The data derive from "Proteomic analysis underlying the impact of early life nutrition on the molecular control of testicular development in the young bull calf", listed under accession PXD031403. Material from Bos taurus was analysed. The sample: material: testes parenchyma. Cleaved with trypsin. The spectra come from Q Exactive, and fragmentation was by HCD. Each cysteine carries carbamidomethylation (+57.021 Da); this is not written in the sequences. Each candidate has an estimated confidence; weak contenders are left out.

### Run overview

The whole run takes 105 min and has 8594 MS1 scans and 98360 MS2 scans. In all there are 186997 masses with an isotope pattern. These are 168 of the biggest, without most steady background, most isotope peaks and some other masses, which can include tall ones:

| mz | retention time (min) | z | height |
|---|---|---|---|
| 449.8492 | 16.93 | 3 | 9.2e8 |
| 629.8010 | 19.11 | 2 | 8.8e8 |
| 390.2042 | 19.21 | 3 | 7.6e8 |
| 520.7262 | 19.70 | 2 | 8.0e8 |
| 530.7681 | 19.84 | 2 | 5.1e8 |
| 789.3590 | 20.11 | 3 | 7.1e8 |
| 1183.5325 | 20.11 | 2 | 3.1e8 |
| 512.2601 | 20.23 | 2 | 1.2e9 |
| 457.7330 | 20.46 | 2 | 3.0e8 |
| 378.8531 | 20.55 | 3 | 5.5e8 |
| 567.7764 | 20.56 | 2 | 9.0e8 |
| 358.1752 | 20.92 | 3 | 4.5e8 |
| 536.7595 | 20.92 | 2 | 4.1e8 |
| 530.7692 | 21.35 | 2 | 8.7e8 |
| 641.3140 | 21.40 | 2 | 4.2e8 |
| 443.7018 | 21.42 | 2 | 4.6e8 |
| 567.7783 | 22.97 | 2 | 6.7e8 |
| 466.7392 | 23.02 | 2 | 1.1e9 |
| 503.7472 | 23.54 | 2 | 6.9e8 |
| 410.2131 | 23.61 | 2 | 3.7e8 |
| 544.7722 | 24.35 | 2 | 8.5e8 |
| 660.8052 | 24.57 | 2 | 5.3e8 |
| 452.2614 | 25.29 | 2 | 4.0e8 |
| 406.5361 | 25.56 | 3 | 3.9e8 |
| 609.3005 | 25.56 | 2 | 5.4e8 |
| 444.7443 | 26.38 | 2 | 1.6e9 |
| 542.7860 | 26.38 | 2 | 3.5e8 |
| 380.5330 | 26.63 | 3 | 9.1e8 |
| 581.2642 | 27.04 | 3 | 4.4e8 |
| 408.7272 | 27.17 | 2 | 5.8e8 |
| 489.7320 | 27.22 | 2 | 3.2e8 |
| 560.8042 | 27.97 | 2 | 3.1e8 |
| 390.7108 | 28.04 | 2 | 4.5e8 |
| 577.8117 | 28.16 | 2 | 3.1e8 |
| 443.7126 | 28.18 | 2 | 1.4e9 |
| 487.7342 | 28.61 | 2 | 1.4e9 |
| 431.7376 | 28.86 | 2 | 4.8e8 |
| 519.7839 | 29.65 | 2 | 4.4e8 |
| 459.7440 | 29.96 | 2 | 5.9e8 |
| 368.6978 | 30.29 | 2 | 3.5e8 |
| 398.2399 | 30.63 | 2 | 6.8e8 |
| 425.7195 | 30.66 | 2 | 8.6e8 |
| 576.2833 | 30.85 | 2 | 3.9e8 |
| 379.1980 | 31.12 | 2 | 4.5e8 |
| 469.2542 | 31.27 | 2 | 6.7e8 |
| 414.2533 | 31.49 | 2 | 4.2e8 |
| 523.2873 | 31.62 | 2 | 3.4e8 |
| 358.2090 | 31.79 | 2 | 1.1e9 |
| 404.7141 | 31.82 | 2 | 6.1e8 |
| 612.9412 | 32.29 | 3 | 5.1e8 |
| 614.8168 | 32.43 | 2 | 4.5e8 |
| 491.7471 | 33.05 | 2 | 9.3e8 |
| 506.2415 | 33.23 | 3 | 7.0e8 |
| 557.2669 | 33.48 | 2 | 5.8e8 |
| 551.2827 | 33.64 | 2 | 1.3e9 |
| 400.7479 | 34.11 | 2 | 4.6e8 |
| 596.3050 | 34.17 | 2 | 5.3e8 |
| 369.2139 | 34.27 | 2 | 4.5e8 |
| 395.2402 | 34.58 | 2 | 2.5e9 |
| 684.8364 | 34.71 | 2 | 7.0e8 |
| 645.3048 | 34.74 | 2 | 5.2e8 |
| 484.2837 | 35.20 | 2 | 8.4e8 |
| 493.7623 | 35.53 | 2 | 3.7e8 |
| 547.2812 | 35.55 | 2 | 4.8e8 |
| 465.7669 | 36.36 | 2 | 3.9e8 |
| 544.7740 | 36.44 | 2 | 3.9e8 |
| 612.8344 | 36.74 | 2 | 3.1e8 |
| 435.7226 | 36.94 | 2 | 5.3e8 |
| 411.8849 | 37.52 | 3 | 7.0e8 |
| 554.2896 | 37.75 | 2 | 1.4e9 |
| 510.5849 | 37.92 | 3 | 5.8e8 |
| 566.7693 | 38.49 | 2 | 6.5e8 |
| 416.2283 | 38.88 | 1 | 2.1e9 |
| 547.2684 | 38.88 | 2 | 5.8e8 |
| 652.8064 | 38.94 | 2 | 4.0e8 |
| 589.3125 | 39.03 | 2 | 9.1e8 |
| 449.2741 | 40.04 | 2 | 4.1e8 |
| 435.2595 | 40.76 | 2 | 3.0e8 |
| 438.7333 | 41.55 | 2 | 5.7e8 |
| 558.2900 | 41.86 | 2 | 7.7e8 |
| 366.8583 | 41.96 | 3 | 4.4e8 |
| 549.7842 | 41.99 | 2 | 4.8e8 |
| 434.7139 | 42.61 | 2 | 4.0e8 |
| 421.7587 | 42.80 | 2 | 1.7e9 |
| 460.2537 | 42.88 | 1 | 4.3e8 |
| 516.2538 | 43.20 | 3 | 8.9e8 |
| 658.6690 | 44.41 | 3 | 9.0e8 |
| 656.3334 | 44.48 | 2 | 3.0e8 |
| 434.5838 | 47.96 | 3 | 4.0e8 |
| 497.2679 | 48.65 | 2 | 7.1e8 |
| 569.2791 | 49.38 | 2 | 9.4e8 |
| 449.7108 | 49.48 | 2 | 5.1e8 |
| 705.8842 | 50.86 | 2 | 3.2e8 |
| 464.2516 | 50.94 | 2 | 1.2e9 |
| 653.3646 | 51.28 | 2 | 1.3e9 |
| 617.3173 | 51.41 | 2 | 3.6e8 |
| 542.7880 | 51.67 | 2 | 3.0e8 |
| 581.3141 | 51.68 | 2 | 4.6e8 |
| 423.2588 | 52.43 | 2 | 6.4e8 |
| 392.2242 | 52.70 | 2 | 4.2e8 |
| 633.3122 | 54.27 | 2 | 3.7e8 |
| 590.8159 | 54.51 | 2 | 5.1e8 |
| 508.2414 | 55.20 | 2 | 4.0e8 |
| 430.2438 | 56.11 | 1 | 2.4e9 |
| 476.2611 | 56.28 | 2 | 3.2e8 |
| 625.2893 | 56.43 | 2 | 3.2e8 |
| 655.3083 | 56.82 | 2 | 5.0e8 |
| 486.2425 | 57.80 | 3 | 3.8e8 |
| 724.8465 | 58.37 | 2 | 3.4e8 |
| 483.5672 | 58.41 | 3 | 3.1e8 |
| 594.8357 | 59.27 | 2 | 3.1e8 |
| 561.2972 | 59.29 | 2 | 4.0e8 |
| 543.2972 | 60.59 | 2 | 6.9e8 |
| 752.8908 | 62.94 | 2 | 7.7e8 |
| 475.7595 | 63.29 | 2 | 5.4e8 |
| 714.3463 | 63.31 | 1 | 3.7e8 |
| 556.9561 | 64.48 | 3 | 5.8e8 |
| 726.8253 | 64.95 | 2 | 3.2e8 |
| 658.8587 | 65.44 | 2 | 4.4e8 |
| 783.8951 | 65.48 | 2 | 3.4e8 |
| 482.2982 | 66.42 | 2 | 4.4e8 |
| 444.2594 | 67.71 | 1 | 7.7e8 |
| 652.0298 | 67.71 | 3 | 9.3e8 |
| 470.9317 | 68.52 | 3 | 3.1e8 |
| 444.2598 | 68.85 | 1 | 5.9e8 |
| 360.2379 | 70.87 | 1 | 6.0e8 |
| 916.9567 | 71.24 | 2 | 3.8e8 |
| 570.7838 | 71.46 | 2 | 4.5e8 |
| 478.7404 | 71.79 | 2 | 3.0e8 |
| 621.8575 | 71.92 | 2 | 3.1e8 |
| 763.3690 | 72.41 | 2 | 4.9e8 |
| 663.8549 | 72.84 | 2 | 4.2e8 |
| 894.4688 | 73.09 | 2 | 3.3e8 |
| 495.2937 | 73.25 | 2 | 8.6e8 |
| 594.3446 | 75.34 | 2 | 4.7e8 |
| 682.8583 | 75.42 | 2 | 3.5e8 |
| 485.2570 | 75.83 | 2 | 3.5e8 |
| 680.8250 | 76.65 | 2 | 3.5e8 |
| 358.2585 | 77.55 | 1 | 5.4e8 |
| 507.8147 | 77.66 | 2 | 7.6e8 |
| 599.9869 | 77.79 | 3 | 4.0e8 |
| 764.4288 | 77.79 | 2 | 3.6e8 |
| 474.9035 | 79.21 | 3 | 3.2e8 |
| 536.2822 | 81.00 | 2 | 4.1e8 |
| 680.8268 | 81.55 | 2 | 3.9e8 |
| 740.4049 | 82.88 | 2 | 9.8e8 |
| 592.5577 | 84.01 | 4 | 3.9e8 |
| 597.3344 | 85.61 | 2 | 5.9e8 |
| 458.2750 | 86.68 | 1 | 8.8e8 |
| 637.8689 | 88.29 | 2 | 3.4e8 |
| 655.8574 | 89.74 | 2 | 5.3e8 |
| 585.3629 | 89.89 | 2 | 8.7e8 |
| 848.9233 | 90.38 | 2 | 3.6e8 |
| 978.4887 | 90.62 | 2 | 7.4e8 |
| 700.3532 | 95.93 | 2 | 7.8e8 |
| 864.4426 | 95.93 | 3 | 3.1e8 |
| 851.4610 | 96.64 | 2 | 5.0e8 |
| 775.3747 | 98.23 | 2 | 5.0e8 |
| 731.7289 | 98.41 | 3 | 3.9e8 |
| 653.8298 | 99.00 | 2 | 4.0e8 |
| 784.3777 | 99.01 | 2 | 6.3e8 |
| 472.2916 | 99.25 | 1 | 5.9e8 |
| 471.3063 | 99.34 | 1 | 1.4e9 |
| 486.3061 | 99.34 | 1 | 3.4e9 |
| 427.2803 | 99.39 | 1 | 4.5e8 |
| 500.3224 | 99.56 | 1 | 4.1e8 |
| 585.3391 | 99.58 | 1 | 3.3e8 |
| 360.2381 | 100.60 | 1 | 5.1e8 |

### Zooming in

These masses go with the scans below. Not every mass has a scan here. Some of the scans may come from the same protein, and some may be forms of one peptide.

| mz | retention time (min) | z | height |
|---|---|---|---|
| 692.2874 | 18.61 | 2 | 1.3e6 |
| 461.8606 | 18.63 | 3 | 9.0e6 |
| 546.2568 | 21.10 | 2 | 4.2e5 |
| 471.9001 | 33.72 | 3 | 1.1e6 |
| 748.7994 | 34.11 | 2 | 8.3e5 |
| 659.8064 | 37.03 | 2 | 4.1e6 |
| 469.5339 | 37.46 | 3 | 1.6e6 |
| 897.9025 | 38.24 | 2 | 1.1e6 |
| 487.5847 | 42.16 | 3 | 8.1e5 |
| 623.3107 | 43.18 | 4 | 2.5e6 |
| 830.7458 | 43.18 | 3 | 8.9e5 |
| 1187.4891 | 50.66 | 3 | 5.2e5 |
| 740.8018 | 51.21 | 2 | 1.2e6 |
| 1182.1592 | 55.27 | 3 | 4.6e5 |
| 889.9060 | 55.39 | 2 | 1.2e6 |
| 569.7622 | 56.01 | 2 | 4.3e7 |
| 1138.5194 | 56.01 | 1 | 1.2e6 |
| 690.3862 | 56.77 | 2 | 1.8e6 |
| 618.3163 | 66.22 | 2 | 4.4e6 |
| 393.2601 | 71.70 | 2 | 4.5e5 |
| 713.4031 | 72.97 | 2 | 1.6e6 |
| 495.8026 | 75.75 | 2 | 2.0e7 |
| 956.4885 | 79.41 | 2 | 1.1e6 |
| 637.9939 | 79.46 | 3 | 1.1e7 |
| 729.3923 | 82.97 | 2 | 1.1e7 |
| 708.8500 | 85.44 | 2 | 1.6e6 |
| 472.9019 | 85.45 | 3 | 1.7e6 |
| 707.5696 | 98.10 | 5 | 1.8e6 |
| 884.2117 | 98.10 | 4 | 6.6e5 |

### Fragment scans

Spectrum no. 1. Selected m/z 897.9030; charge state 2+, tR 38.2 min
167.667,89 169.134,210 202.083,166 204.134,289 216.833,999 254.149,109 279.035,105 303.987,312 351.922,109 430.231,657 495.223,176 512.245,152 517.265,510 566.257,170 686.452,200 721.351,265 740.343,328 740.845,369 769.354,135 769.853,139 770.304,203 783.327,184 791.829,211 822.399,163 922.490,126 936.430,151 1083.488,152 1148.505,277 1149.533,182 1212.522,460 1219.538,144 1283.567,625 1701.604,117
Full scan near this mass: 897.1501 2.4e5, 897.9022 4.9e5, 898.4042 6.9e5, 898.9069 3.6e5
Ranking:
1. NSGGPVAEM(ox)NTGFSPEGK [0.99]
Source protein: Serine/arginine repetitive matrix 2 (SRRM2, A0A3Q1M0D6)
Annotated peaks:
y(4): 430.231
y(12): 1283.567
y(5): 517.265
y(11): 1212.522
y(14)^2+ isotope: 740.845
y(14)^2+: 740.343
y(2): 204.134
y(7): 721.351
b(6)-NH3: 495.223
b(7)-NH3: 566.257
b(2): 202.083
y(8): 822.399
y(10): 1083.488
b(6): 512.245
y(9): 936.430
internal-GPV: 254.149

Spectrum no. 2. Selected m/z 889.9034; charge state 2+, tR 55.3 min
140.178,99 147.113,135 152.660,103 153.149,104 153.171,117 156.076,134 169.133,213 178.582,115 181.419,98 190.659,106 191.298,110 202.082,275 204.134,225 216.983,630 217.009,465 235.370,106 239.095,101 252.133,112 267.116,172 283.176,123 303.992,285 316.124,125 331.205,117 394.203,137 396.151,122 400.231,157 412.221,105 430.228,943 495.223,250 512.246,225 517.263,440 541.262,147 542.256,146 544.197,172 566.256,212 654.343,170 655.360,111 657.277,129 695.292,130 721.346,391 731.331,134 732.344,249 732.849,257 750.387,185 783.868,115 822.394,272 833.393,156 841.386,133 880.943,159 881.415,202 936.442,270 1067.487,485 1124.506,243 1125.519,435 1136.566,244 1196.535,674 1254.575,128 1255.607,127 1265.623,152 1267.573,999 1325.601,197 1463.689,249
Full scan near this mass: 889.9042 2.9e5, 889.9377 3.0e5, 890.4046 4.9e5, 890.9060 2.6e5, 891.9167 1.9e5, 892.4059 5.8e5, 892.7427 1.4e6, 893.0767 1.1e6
Against scan 1, this peptide measures about 16.00 Da lighter. Shared peaks include that scan's b(2), b(6), y(2), y(4), y(5), y(7), y(8) and y(9). Shifted by that mass, divided by the ion's charge: scan 1's y(10) to 1067.487, y(11) to 1196.535, y(12) to 1267.573, y(14)^2+ to 732.344.
Ranking:
1. NSGGPVAEMNTGFSPEGK [0.99]
Source protein: Serine/arginine repetitive matrix 2 (SRRM2, A0A3Q1M0D6)
Annotated peaks:
y(12): 1267.573
y(4): 430.228
y(11): 1196.535
y(10): 1067.487
y(5): 517.263
y(7): 721.346
b(2): 202.082
y(8): 822.394
y(9): 936.442
y(14)^2+ isotope: 732.849
b(6)-NH3: 495.223
y(14)^2+: 732.344
y(14): 1463.689
y(2): 204.134
b(6): 512.246
b(7)-NH3: 566.256
y(1): 147.113
b(8)-NH3: 695.292
b(4): 316.124
b(5)-NH3: 396.151
y(4)-H2O: 412.221

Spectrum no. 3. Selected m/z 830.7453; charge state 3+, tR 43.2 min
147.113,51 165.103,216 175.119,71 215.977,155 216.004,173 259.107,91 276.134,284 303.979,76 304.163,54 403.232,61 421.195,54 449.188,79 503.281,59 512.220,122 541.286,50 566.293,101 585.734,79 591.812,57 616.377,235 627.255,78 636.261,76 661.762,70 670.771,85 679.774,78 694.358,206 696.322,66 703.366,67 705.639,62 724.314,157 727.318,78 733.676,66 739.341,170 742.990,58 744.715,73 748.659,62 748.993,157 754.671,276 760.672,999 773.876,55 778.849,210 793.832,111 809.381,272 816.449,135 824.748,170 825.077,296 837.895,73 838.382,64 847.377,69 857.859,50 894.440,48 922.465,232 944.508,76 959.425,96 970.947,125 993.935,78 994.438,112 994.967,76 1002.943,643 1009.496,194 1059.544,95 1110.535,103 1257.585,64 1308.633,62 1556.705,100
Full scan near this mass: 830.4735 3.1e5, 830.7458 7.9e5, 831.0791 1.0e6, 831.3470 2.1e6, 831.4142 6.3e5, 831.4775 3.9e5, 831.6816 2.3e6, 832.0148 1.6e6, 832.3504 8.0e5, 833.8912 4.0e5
Ranking:
1. EENPGQRPAVTETHQLAELNEK [0.90]
Source protein: Serine/arginine repetitive matrix 2 (SRRM2, A0A3Q1M0D6)
Annotated peaks:
precursor-NH3^3+: 825.077
precursor-H2O^3+: 824.748
y(7): 816.449
y(19)^2+: 1059.544
y(8): 944.508
b(15)^2+: 837.895
y(20)^3+: 744.715
y(6): 703.366
b(13)-H2O^2+: 696.322
b(12): 1308.633
y(4): 503.281
y(10)^2+: 591.812
b(14)^2+: 773.876
y(1): 147.113
y(9)^2+: 541.286
b(16)^2+: 894.440

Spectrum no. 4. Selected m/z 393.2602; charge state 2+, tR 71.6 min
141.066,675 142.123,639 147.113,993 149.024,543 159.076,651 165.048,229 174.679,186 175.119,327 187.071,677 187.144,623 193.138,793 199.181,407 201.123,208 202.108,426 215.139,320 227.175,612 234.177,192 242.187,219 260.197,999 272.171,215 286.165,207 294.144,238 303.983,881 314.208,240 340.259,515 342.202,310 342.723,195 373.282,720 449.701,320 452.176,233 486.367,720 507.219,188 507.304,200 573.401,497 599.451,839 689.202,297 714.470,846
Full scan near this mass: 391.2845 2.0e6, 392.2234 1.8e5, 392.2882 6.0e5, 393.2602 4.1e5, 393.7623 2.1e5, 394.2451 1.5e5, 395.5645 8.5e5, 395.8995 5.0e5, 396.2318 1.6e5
Ranking:
1. ADLLLLK [0.70]
2. ADLIILK [0.25]
Source protein: General transcription factor 3C polypeptide 2 (GTF3C2, F1MEI8)
Annotated peaks (top candidate):
y(2): 260.197
y(1): 147.113
y(6): 714.470
y(5): 599.451
y(3): 373.282
y(4): 486.367
b(2): 187.071
a(2): 159.076
internal-LLL: 340.259
internal-DLL: 342.202
y(2)-H2O: 242.187

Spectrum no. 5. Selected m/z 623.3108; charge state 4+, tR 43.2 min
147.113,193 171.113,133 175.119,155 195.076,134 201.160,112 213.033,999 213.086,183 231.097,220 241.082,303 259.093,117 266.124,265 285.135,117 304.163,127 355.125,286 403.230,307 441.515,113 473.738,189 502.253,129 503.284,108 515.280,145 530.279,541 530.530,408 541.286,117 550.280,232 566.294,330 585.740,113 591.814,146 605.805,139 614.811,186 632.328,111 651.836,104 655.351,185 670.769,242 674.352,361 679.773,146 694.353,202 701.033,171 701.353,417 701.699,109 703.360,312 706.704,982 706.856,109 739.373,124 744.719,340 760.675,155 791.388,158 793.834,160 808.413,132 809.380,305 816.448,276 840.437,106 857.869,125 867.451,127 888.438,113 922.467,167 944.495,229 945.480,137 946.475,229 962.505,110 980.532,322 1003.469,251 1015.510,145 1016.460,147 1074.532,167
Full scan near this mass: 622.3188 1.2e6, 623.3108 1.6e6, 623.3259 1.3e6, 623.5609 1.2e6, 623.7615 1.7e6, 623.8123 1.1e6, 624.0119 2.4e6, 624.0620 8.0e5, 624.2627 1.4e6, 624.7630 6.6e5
The same neutral mass as scan 3, at another charge and at about the same time. The peaks in common include scan 3's y(1), y(4), y(6), y(7), y(8), y(9)^2+, y(10)^2+ and y(20)^3+.
Ranking:
1. EENPGQRPAVTETHQLAELNEK [0.99]
Source protein: Serine/arginine repetitive matrix 2 (SRRM2, A0A3Q1M0D6)
Annotated peaks:
y(19)^3+: 706.704
y(19)^4+: 530.279
y(19)^4+ isotope: 530.530
y(18)^3+: 674.352
y(20)^3+: 744.719
y(6): 703.360
b(2)-H2O: 241.082
b(3)-H2O: 355.125
y(7): 816.448
y(8): 944.495
a(2): 231.097
y(1): 147.113
y(17)^3+: 655.351
y(10)^2+: 591.814
b(2): 259.093
y(9)^2+: 541.286
y(5): 632.328
y(12)^2+: 706.856
y(4): 503.284
y(15)^2+: 840.437

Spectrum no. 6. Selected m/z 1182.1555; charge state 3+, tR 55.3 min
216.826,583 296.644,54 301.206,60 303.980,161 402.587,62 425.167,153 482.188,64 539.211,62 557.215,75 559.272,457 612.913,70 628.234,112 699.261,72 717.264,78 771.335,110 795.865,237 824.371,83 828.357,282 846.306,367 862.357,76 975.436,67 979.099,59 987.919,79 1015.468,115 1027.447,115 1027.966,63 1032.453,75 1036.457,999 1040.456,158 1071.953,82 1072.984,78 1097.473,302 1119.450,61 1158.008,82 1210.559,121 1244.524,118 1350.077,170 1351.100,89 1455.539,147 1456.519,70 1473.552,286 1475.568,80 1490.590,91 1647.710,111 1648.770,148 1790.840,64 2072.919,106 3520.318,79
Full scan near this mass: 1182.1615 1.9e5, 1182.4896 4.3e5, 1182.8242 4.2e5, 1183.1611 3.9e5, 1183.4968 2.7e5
Ranking:
1. GGGGGGGDMAEPSEAGDAPPDDGPPGELGPDGPDGPEEK [0.90]
Source protein: U1 small nuclear ribonucleoprotein 70 kDa (SNRNP70, Q1RMR2)
Annotated peaks:
y(21)^2+: 1036.457
y(5): 559.272
b(11): 846.306
y(11): 1097.473
b(18): 1473.552
y(16)^2+: 795.865
y(28)^2+: 1350.077
y(10): 1040.456
internal-PPDD: 425.167
b(18)-H2O: 1455.539
y(12): 1210.559
y(21)-H2O^2+: 1027.447
y(17)^2+: 824.371
y(24)^2+: 1158.008
y(20)^2+: 987.919
b(10): 717.264
internal-PSEAGD: 557.215
b(10)-H2O: 699.261
internal-PPDDG: 482.188
internal-PDGPDG: 539.211

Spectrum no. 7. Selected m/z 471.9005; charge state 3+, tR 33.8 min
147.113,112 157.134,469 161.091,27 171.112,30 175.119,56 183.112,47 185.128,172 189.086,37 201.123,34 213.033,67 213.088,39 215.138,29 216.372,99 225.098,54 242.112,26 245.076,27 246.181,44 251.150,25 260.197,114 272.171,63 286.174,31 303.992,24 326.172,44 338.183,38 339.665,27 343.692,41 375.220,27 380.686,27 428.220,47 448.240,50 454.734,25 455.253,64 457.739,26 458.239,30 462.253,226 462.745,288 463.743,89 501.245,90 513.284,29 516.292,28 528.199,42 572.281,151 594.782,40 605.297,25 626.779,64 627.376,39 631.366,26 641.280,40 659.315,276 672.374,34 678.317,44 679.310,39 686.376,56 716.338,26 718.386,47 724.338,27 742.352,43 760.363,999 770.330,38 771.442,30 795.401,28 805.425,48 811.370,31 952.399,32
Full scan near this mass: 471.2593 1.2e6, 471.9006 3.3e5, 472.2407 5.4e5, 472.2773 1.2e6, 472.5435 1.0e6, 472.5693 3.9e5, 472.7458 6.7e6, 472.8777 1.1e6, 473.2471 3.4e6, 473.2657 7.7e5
Ranking:
1. HSSSELSPDVVEK [0.65]
Source protein: Serine/arginine repetitive matrix 2 (SRRM2, A0A3Q1M0D6), if the peptide is right
Annotated peaks:
y(5)-NH3: 572.281
y(1): 147.113
y(6): 686.376
b(2): 225.098
b(5): 528.199
y(6)^2+: 343.692
b(6): 641.280
y(3): 375.220

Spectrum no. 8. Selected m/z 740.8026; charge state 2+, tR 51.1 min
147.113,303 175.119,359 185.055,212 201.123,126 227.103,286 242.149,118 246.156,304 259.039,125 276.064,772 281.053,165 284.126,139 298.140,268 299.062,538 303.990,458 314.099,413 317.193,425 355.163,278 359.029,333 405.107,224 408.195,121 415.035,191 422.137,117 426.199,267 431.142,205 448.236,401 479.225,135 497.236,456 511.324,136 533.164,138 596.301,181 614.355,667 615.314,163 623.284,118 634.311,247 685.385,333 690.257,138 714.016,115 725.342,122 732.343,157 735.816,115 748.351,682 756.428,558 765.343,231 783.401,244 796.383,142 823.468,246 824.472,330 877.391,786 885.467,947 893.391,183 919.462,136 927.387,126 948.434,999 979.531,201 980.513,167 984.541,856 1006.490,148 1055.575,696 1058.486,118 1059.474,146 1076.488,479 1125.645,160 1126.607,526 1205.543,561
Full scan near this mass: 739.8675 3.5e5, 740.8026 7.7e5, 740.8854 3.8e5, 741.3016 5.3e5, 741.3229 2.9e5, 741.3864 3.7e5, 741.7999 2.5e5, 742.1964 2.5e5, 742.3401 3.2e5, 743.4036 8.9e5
Ranking:
1. DCEQAENWMAAR [0.99]
Source protein: Spectrin alpha chain, non-erythrocytic 1 (SPTAN1, E1BFB0)
Annotated peaks:
y(8): 948.434
y(7): 877.391
b(2): 276.064
y(6): 748.351
y(10): 1205.543
y(9): 1076.488
y(3): 317.193
y(4): 448.236
y(1): 175.119
y(2): 246.156
y(5): 634.311
b(3): 405.107
y(9)-NH3: 1059.474
b(4): 533.164
y(9)-H2O: 1058.486
Apparently also in the isolation window: AGPEAAVEAAPEGALK/2 at m/z 740.89, with y(1) 147.113, b(4) 355.163, b(5) 426.199, b(6) 497.236, b(7) 596.301, y(7) 685.385, b(8) 725.342, y(8) 756.428, b(9) 796.383, y(9) 885.467, y(10) 984.541, y(11) 1055.575, y(12) 1126.607

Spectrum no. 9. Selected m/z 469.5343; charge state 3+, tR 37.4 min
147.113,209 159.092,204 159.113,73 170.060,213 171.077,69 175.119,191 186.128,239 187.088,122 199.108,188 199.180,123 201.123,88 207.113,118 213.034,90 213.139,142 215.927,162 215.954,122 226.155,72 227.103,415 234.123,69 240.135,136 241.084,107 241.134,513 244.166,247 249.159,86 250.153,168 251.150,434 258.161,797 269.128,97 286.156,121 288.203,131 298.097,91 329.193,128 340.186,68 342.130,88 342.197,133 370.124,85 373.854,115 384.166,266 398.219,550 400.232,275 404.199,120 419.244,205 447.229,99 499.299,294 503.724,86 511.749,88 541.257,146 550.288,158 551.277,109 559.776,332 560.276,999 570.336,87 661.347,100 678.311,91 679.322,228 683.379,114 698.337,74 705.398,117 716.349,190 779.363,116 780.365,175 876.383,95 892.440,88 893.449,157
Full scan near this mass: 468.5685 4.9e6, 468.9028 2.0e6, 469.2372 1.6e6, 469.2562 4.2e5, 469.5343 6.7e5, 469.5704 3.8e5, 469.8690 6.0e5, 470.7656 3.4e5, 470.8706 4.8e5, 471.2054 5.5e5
Ranking: unknown
Part of the spectrum fits: WVPEITHHCPK/3 at m/z 468.57, with y(1) 147.113, y(2) 244.166, b(2) 286.156, y(3) 404.199, y(4) 541.257, y(5) 678.311, y(6) 779.363, y(7) 892.440

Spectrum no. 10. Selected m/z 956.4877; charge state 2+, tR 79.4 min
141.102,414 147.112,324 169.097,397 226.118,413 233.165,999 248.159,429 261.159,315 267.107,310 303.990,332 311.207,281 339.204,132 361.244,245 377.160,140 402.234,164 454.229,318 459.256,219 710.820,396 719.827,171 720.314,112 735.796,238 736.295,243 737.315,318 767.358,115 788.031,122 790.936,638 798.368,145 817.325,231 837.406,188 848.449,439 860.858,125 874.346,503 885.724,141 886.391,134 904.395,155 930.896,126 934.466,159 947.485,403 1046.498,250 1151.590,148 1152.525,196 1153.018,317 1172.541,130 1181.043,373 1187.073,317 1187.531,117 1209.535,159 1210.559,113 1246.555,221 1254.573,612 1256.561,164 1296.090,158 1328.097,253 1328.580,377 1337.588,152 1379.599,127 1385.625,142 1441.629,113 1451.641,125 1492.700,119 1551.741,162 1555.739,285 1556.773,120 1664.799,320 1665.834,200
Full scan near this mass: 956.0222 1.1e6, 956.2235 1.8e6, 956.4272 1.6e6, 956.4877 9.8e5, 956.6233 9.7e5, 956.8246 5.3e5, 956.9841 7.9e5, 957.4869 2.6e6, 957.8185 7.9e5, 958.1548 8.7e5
Ranking:
1. TDDYGRDLSSVQTLLTK [0.99]
Source protein: Spectrin alpha chain, non-erythrocytic 1 (SPTAN1, E1BFB0)
Annotated peaks:
y(14)^2+: 790.936
y(15)^2+: 848.449
y(2): 248.159
precursor-H2O^2+: 947.485
b(13)-H2O^2+: 710.820
y(1): 147.112
b(15): 1664.799
y(3): 361.244
b(13)^2+: 719.827
b(14): 1551.741
b(11): 1209.535
b(12): 1337.588
b(14)-H2O^2+: 767.358

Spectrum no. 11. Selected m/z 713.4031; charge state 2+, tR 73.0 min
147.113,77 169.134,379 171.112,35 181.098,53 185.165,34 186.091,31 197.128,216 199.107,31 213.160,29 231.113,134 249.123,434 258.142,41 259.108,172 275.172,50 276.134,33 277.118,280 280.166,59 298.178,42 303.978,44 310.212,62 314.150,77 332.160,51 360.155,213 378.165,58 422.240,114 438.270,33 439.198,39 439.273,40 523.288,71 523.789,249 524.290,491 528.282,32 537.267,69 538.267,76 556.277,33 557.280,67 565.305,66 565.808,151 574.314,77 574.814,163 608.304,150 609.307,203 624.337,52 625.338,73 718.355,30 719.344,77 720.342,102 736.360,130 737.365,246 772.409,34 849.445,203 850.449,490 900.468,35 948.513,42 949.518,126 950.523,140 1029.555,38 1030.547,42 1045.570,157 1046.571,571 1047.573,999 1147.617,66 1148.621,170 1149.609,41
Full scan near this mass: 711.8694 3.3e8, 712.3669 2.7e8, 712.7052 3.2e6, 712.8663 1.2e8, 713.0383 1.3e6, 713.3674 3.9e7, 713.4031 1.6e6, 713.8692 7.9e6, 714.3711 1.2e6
Ranking:
1. NAPQITFTRIHK [0.90]
Source protein: Neurotrophin receptor-interacting factor homolog (ZNF274, A6QPT6)
Annotated peaks:
b(5): 524.290
b(6)-NH3: 608.304
y(1): 147.113
b(6): 625.338
b(9): 1029.555
b(7): 772.409
b(2): 186.091

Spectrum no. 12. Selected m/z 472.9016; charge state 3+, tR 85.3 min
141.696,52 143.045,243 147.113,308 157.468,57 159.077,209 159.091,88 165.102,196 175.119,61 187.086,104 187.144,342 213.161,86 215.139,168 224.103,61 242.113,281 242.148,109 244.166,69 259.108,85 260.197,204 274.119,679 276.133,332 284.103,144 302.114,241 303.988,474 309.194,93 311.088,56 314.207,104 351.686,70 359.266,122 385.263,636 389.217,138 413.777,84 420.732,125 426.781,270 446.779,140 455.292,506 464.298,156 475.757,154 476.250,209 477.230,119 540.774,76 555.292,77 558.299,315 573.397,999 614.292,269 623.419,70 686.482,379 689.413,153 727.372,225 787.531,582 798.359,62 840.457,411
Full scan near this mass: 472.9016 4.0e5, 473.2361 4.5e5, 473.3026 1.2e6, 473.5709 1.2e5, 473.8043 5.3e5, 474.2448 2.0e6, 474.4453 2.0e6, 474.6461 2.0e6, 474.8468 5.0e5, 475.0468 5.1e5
Ranking:
1. DWFQLLHENSK [0.99]
Source protein: Testican-2 (SPOCK2, A0AAA9TT86)
Annotated peaks:
a(2): 274.119
y(7): 840.457
y(9)^2+: 558.299
y(1): 147.113
y(5): 614.292
b(2): 302.114
y(6): 727.372
y(8)-NH3^2+: 476.250
y(8)-H2O^2+: 475.757
b(2)-H2O: 284.103
internal-FQL: 389.217
y(7)^2+: 420.732
y(4): 477.230
immonium W: 159.091
Apparently also in the isolation window: GTTITLVLK/2 at m/z 473.30, with b(2) 159.077, y(2) 260.197, y(3) 359.266, y(5) 573.397, y(6) 686.482, y(7) 787.531

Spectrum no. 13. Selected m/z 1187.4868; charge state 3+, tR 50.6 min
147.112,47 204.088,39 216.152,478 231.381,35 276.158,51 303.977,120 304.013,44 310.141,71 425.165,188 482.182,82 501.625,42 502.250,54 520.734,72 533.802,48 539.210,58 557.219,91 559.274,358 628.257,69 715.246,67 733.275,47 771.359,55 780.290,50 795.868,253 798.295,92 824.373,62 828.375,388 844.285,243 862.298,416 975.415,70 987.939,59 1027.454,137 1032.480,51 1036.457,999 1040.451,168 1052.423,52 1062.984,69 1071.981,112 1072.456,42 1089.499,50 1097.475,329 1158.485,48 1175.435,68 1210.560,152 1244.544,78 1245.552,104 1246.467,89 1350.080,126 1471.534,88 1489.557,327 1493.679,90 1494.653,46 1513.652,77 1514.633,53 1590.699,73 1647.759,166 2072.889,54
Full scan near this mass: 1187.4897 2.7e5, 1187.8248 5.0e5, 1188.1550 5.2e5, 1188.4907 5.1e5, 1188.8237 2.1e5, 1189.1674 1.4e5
Relative to scan 6, the neutral mass is about 15.99 Da heavier. Shared peaks include that scan's y(10), y(11), y(12), y(16)^2+, y(17)^2+, y(20)^2+, y(21)^2+ and y(28)^2+. Shifted by that mass: that scan's b(11) to 862.298, b(18) to 1489.557.
Ranking:
1. GGGGGGGDM(ox)AEPSEAGDAPPDDGPPGELGPDGPDGPEEK [0.90]
Source protein: U1 small nuclear ribonucleoprotein 70 kDa (SNRNP70, Q1RMR2)
Annotated peaks:
y(21)^2+: 1036.457
b(11): 862.298
y(8): 828.375
y(5): 559.274
y(11): 1097.475
b(18): 1489.557
y(16)^2+: 795.868
b(11)-H2O: 844.285
internal-PPDD: 425.165
y(10): 1040.451
y(17): 1647.759
y(12): 1210.560
y(21)-H2O^2+: 1027.454
y(28)^2+: 1350.080
y(22)^2+: 1071.981
internal-PSEAGD: 557.219
y(15): 1493.679
b(15): 1246.467
b(18)-H2O: 1471.534
y(16): 1590.699
y(10)^2+: 520.734
internal-PPD: 310.141
y(22)-H2O^2+: 1062.984
b(14): 1175.435
b(10)-H2O: 715.246
y(17)^2+: 824.373
y(20)^2+: 987.939
internal-PDGPDG: 539.210
y(7): 771.359
y(4): 502.250
y(31)-H2O^2+: 1514.633
y(2): 276.158
y(1): 147.112

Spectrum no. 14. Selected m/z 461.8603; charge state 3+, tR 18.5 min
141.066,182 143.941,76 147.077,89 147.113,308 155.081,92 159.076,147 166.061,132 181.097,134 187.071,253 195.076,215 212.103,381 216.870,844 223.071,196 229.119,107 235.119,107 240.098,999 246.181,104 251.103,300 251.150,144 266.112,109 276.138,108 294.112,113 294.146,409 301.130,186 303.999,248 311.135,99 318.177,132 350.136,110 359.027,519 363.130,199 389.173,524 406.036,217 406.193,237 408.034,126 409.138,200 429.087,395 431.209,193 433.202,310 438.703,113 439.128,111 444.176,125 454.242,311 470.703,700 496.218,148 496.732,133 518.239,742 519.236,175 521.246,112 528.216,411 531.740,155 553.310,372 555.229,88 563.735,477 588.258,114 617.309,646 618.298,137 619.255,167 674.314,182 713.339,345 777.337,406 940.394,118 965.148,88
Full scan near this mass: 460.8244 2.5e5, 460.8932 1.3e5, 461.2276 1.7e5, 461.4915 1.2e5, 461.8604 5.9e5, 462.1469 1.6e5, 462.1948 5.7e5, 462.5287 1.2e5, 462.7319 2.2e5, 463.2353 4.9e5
Ranking:
1. EQADYCVSHM(ox)K [0.99]
Source protein: Spectrin alpha chain, non-erythrocytic 1 (SPTAN1, E1BFB0)
Annotated peaks:
b(2)-H2O: 240.098
y(4): 518.239
y(7)^2+: 470.703
y(5): 617.309
y(6)^2+: 389.173
y(9)^2+: 563.735
y(8)^2+: 528.216
y(2): 294.146
y(6): 777.337
y(5)-CH4SO: 553.310
y(6)-CH4SO: 713.339
y(4)-CH4SO: 454.242
y(1): 147.113
internal-AD: 187.071
y(3): 431.209
y(10)-NH3^2+: 619.255
y(9)-CH4SO^2+: 531.740
y(8)-CH4SO^2+: 496.218
internal-AD-CO: 159.076
b(4): 444.176
y(7): 940.394
y(7)-CH4SO^2+: 438.703
internal-DYC: 439.128
internal-ADY: 350.136
y(2)-H2O: 276.138
b(3)-H2O: 311.135
y(9)-NH3^2+: 555.229

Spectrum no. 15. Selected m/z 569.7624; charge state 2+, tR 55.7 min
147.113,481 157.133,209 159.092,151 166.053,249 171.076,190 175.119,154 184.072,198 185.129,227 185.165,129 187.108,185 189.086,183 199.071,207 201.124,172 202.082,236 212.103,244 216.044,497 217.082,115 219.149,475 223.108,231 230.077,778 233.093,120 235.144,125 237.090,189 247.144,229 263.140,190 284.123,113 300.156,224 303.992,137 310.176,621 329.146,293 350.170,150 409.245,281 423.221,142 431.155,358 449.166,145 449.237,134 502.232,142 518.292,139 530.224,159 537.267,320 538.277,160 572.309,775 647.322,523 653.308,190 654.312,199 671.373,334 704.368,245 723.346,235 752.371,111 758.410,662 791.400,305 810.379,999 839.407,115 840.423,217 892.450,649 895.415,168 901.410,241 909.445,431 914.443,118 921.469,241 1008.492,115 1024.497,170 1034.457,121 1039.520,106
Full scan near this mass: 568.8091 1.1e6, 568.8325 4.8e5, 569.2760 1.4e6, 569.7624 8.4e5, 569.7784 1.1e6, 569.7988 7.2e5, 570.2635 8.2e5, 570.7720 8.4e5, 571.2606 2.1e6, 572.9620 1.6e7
Ranking:
1. NDVSWNFEK [0.99]
Source protein: Glutathione peroxidase 1 (GPX1, P00435)
Annotated peaks:
y(6): 810.379
b(2): 230.077
y(1): 147.113
y(7): 909.445
y(4): 537.267
b(3): 329.146
a(2): 202.082
y(5): 723.346
immonium W: 159.092
y(3): 423.221
Apparently also in the isolation window: ESYSVYVYK/2 at m/z 569.28, with b(2) 217.082, y(2) 310.176, y(3) 409.245, y(4) 572.309, y(5) 671.373, y(6) 758.410, y(7) 921.469

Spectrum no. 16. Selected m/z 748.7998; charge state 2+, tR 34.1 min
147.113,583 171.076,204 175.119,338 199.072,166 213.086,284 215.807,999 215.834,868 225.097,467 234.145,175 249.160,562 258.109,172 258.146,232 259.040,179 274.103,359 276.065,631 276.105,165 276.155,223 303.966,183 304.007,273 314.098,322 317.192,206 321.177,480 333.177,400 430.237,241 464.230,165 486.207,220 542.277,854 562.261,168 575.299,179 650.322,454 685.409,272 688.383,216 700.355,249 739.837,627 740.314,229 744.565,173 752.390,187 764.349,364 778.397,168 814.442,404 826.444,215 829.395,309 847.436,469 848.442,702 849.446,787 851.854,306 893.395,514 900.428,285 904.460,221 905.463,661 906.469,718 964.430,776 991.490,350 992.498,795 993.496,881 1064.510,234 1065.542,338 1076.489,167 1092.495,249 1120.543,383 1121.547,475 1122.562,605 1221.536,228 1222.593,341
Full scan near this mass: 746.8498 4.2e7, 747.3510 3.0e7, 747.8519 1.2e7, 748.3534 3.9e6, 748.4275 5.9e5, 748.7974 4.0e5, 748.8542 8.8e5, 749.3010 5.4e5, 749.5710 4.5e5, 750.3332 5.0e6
Against scan 8, the neutral mass is about 15.99 Da heavier. Shared peaks include that scan's b(2), y(1) and y(3). Moved by the same mass: scan 8's y(4) to 464.230, y(6) to 764.349, y(7) to 893.395, y(8) to 964.430, y(9) to 1092.495.
Ranking:
1. DCEQAENWM(ox)AAR [0.90]
Source protein: Spectrin alpha chain, non-erythrocytic 1 (SPTAN1, E1BFB0)
Annotated peaks:
y(8): 964.430
b(2): 276.065
y(7): 893.395
y(6): 764.349
y(1): 175.119
y(7)-CH4SO: 829.395
y(8)-CH4SO: 900.428
y(6)-CH4SO: 700.355
y(9): 1092.495
y(10): 1221.536
y(3): 317.192
y(4): 464.230

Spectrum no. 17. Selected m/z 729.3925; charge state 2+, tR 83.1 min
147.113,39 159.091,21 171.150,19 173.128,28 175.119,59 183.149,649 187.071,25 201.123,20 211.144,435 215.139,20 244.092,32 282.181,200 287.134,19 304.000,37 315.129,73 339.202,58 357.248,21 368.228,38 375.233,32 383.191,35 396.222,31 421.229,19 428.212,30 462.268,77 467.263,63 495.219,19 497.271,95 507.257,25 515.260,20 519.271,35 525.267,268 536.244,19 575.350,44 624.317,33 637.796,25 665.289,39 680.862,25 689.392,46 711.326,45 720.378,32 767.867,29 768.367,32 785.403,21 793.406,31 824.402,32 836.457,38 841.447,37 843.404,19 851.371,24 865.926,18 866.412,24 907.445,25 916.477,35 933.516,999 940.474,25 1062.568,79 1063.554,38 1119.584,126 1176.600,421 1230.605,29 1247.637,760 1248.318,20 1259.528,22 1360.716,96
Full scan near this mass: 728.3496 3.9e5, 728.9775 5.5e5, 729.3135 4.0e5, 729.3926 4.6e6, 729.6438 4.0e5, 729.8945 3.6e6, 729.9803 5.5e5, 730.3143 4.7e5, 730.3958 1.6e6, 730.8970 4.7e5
Ranking:
1. PLAGGEPFNLSSLR [0.99]
Source protein: Glutathione peroxidase 1 (GPX1, P00435)
Annotated peaks:
y(8): 933.516
y(12): 1247.637
a(2): 183.149
b(2): 211.144
y(11): 1176.600
b(6): 525.267
b(3): 282.181
y(10): 1119.584
y(13): 1360.716
a(6): 497.271
y(9): 1062.568
y(4): 462.268
internal-AGGE: 315.129
y(8)^2+: 467.263
y(1): 175.119
b(4): 339.202
y(6): 689.392
y(5): 575.350
a(5): 368.228
y(7): 836.457
y(8)-NH3: 916.477
y(12)^2+: 624.317
y(3): 375.233
internal-GGE: 244.092
precursor-H2O^2+: 720.378
b(5): 396.222
y(12)-NH3: 1230.605
internal-LS-CO: 173.128
b(6)-H2O: 507.257
internal-GE: 187.071
y(13)^2+: 680.862
b(9)-NH3: 866.412
internal-LS: 201.123

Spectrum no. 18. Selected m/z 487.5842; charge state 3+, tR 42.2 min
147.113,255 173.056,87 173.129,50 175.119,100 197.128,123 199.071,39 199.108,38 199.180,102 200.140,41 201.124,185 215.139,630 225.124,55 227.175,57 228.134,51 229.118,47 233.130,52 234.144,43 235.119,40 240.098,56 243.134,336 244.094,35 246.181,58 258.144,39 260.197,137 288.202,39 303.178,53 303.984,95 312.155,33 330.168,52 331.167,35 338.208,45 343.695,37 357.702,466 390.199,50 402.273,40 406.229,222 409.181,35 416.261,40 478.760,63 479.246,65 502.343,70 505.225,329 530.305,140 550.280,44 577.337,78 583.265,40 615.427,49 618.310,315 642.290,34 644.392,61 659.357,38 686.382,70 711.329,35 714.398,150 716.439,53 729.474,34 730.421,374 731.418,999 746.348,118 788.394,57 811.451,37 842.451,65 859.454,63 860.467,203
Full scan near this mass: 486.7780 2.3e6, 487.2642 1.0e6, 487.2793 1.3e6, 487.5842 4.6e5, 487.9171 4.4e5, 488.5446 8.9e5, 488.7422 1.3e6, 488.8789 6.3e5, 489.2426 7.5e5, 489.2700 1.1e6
Ranking: no confident match

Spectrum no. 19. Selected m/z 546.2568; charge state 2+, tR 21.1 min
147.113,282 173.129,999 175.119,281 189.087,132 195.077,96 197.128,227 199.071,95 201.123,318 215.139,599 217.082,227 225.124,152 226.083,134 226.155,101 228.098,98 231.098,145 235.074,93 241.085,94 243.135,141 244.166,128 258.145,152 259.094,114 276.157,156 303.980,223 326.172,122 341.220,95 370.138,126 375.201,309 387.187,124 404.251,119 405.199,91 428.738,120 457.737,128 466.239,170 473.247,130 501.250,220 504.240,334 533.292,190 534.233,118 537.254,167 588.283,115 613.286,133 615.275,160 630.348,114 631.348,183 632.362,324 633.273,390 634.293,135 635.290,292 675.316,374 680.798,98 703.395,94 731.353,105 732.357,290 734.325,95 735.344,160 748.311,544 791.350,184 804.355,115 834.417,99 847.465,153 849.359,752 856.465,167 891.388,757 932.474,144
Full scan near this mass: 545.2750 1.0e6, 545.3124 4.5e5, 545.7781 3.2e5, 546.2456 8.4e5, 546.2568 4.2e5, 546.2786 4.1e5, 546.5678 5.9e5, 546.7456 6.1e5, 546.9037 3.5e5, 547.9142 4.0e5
Ranking:
1. SLSESSPCPK [0.99]
Source protein: Serine/arginine repetitive matrix 2 (SRRM2, A0A3Q1M0D6)
Annotated peaks:
a(2): 173.129
y(8): 891.388
y(6): 675.316
b(2): 201.123
y(1): 147.113
y(4): 501.250
precursor-H2O^2+: 537.254
y(2): 244.166
y(7): 804.355
y(5): 588.283
y(2)-H2O: 226.155

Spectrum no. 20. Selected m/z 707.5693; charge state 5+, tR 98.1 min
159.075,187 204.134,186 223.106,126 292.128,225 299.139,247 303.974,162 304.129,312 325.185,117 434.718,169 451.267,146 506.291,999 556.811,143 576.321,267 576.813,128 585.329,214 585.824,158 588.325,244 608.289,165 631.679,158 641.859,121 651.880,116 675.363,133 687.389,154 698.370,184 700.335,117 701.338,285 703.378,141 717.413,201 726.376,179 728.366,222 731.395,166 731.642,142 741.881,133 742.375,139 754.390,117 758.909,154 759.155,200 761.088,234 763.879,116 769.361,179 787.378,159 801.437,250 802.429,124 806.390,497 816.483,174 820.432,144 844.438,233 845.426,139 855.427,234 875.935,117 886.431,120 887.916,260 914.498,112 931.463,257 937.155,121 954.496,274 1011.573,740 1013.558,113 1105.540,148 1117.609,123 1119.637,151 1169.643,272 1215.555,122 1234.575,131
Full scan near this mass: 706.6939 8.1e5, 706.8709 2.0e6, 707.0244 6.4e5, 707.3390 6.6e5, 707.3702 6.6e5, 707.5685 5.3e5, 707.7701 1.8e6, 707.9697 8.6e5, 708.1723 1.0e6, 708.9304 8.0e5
Ranking:
1. ASYYQLALEQLHSHPEALEALGTPLNVHYLR [0.90]
Source protein: Cytochrome c oxidase assembly factor 1 (COA1, A0AAA9SDW3)
Annotated peaks:
y(8)^2+: 506.291
y(8): 1011.573
b(3)-H2O: 304.129
y(10): 1169.643
y(10)-H2O^2+: 576.321
y(6): 801.437
y(4): 588.325
y(10)^2+: 585.329
b(2): 159.075
y(17)^3+: 631.679
y(5): 687.389
y(3): 451.267
y(9)^2+: 556.811
y(10)-NH3^2+: 576.813
y(11)^2+: 641.859
internal-PLN: 325.185

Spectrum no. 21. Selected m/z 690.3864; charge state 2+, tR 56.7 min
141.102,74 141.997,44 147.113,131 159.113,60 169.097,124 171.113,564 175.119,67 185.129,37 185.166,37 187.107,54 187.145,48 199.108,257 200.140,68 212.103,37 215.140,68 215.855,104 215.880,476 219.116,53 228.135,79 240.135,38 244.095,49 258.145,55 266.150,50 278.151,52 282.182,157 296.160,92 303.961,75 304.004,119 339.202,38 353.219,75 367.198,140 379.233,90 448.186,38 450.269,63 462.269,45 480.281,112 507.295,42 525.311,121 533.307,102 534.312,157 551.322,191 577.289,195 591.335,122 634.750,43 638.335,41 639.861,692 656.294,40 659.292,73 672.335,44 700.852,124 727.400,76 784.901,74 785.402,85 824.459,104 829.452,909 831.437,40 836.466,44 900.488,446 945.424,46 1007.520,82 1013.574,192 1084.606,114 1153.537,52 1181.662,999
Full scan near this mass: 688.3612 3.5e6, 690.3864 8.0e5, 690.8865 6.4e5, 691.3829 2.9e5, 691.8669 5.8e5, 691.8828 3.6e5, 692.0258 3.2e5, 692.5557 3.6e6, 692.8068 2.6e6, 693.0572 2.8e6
Ranking:
1. TPPALAPANLTSAR [0.99]
Source protein: Serine/arginine repetitive matrix 2 (SRRM2, A0A3Q1M0D6)
Annotated peaks:
y(12): 1181.662
y(8): 829.452
y(13)^2+: 639.861
a(2): 171.113
y(9): 900.488
b(2): 199.108
y(10): 1013.574
b(6): 551.322
internal-PAL: 282.182
b(4): 367.198
internal-PA: 169.097
y(12)^2+: 591.335
y(11): 1084.606
b(5): 480.281
b(6)-H2O: 533.307
b(3): 296.160
internal-PPAL: 379.233
internal-NL: 228.135
internal-PALA: 353.219
internal-PA-CO: 141.102
internal-NL-CO: 200.140
internal-LT: 215.140
y(1): 175.119
internal-PPALA: 450.269
b(3)-H2O: 278.151
internal-PPA: 266.150
internal-LT-CO: 187.145
b(5)-H2O: 462.269
y(10)^2+: 507.295
internal-APA: 240.135
a(4): 339.202
internal-AL: 185.129

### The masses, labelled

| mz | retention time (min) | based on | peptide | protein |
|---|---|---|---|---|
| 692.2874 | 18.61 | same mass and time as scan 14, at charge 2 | EQADYCVSHM(ox)K | SPTAN1 |
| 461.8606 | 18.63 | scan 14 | EQADYCVSHM(ox)K | SPTAN1 |
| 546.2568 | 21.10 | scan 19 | SLSESSPCPK | SRRM2 |
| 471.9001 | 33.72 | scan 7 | HSSSELSPDVVEK (uncertain) | SRRM2, if the peptide is right |
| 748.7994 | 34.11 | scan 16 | DCEQAENWM(ox)AAR | SPTAN1 |
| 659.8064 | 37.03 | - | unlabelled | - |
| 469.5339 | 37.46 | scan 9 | unlabelled | - |
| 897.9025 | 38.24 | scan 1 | NSGGPVAEM(ox)NTGFSPEGK | SRRM2 |
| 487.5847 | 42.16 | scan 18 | unlabelled | - |
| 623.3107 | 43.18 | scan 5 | EENPGQRPAVTETHQLAELNEK | SRRM2 |
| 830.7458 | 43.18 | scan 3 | EENPGQRPAVTETHQLAELNEK | SRRM2 |
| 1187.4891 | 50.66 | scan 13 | GGGGGGGDM(ox)AEPSEAGDAPPDDGPPGELGPDGPDGPEEK | SNRNP70 |
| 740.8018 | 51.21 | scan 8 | DCEQAENWMAAR | SPTAN1 |
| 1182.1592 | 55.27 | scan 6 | GGGGGGGDMAEPSEAGDAPPDDGPPGELGPDGPDGPEEK | SNRNP70 |
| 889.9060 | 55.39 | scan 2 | NSGGPVAEMNTGFSPEGK | SRRM2 |
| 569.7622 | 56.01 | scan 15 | NDVSWNFEK | GPX1 |
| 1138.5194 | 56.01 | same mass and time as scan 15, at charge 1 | NDVSWNFEK | GPX1 |
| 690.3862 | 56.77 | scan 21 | TPPALAPANLTSAR | SRRM2 |
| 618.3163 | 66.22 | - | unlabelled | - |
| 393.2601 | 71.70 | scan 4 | ADLLLLK (I or L uncertain) | GTF3C2 |
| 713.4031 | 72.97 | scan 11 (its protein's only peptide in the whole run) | NAPQITFTRIHK | ZNF274 (rests on one peptide) |
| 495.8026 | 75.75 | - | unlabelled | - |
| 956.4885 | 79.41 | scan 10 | TDDYGRDLSSVQTLLTK | SPTAN1 |
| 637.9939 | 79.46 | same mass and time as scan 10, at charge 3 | TDDYGRDLSSVQTLLTK | SPTAN1 |
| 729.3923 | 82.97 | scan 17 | PLAGGEPFNLSSLR | GPX1 |
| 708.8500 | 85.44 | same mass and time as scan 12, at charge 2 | DWFQLLHENSK | SPOCK2 |
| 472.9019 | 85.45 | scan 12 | DWFQLLHENSK | SPOCK2 |
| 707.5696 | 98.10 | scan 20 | ASYYQLALEQLHSHPEALEALGTPLNVHYLR | COA1 |
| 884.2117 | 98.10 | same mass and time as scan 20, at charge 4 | ASYYQLALEQLHSHPEALEALGTPLNVHYLR | COA1 |

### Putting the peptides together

- Scans 1, 2, 3, 5, 19 and 21: 4 peptides of Serine/arginine repetitive matrix 2 (SRRM2, A0A3Q1M0D6). These scans cover residues 109-130, 776-785, 1319-1336 and 2339-2352 of its 2741 residues. Scan 7 may belong here too.
- Scans 8, 10, 14 and 16: 3 peptides of Spectrin alpha chain, non-erythrocytic 1 (SPTAN1, E1BFB0). These scans cover residues 1465-1476, 2018-2034 and 2453-2463 of its 2489 residues.
- Scans 15 and 17: 2 peptides of Glutathione peroxidase 1 (GPX1, P00435). These scans cover residues 26-39 and 161-169 of its 205 residues.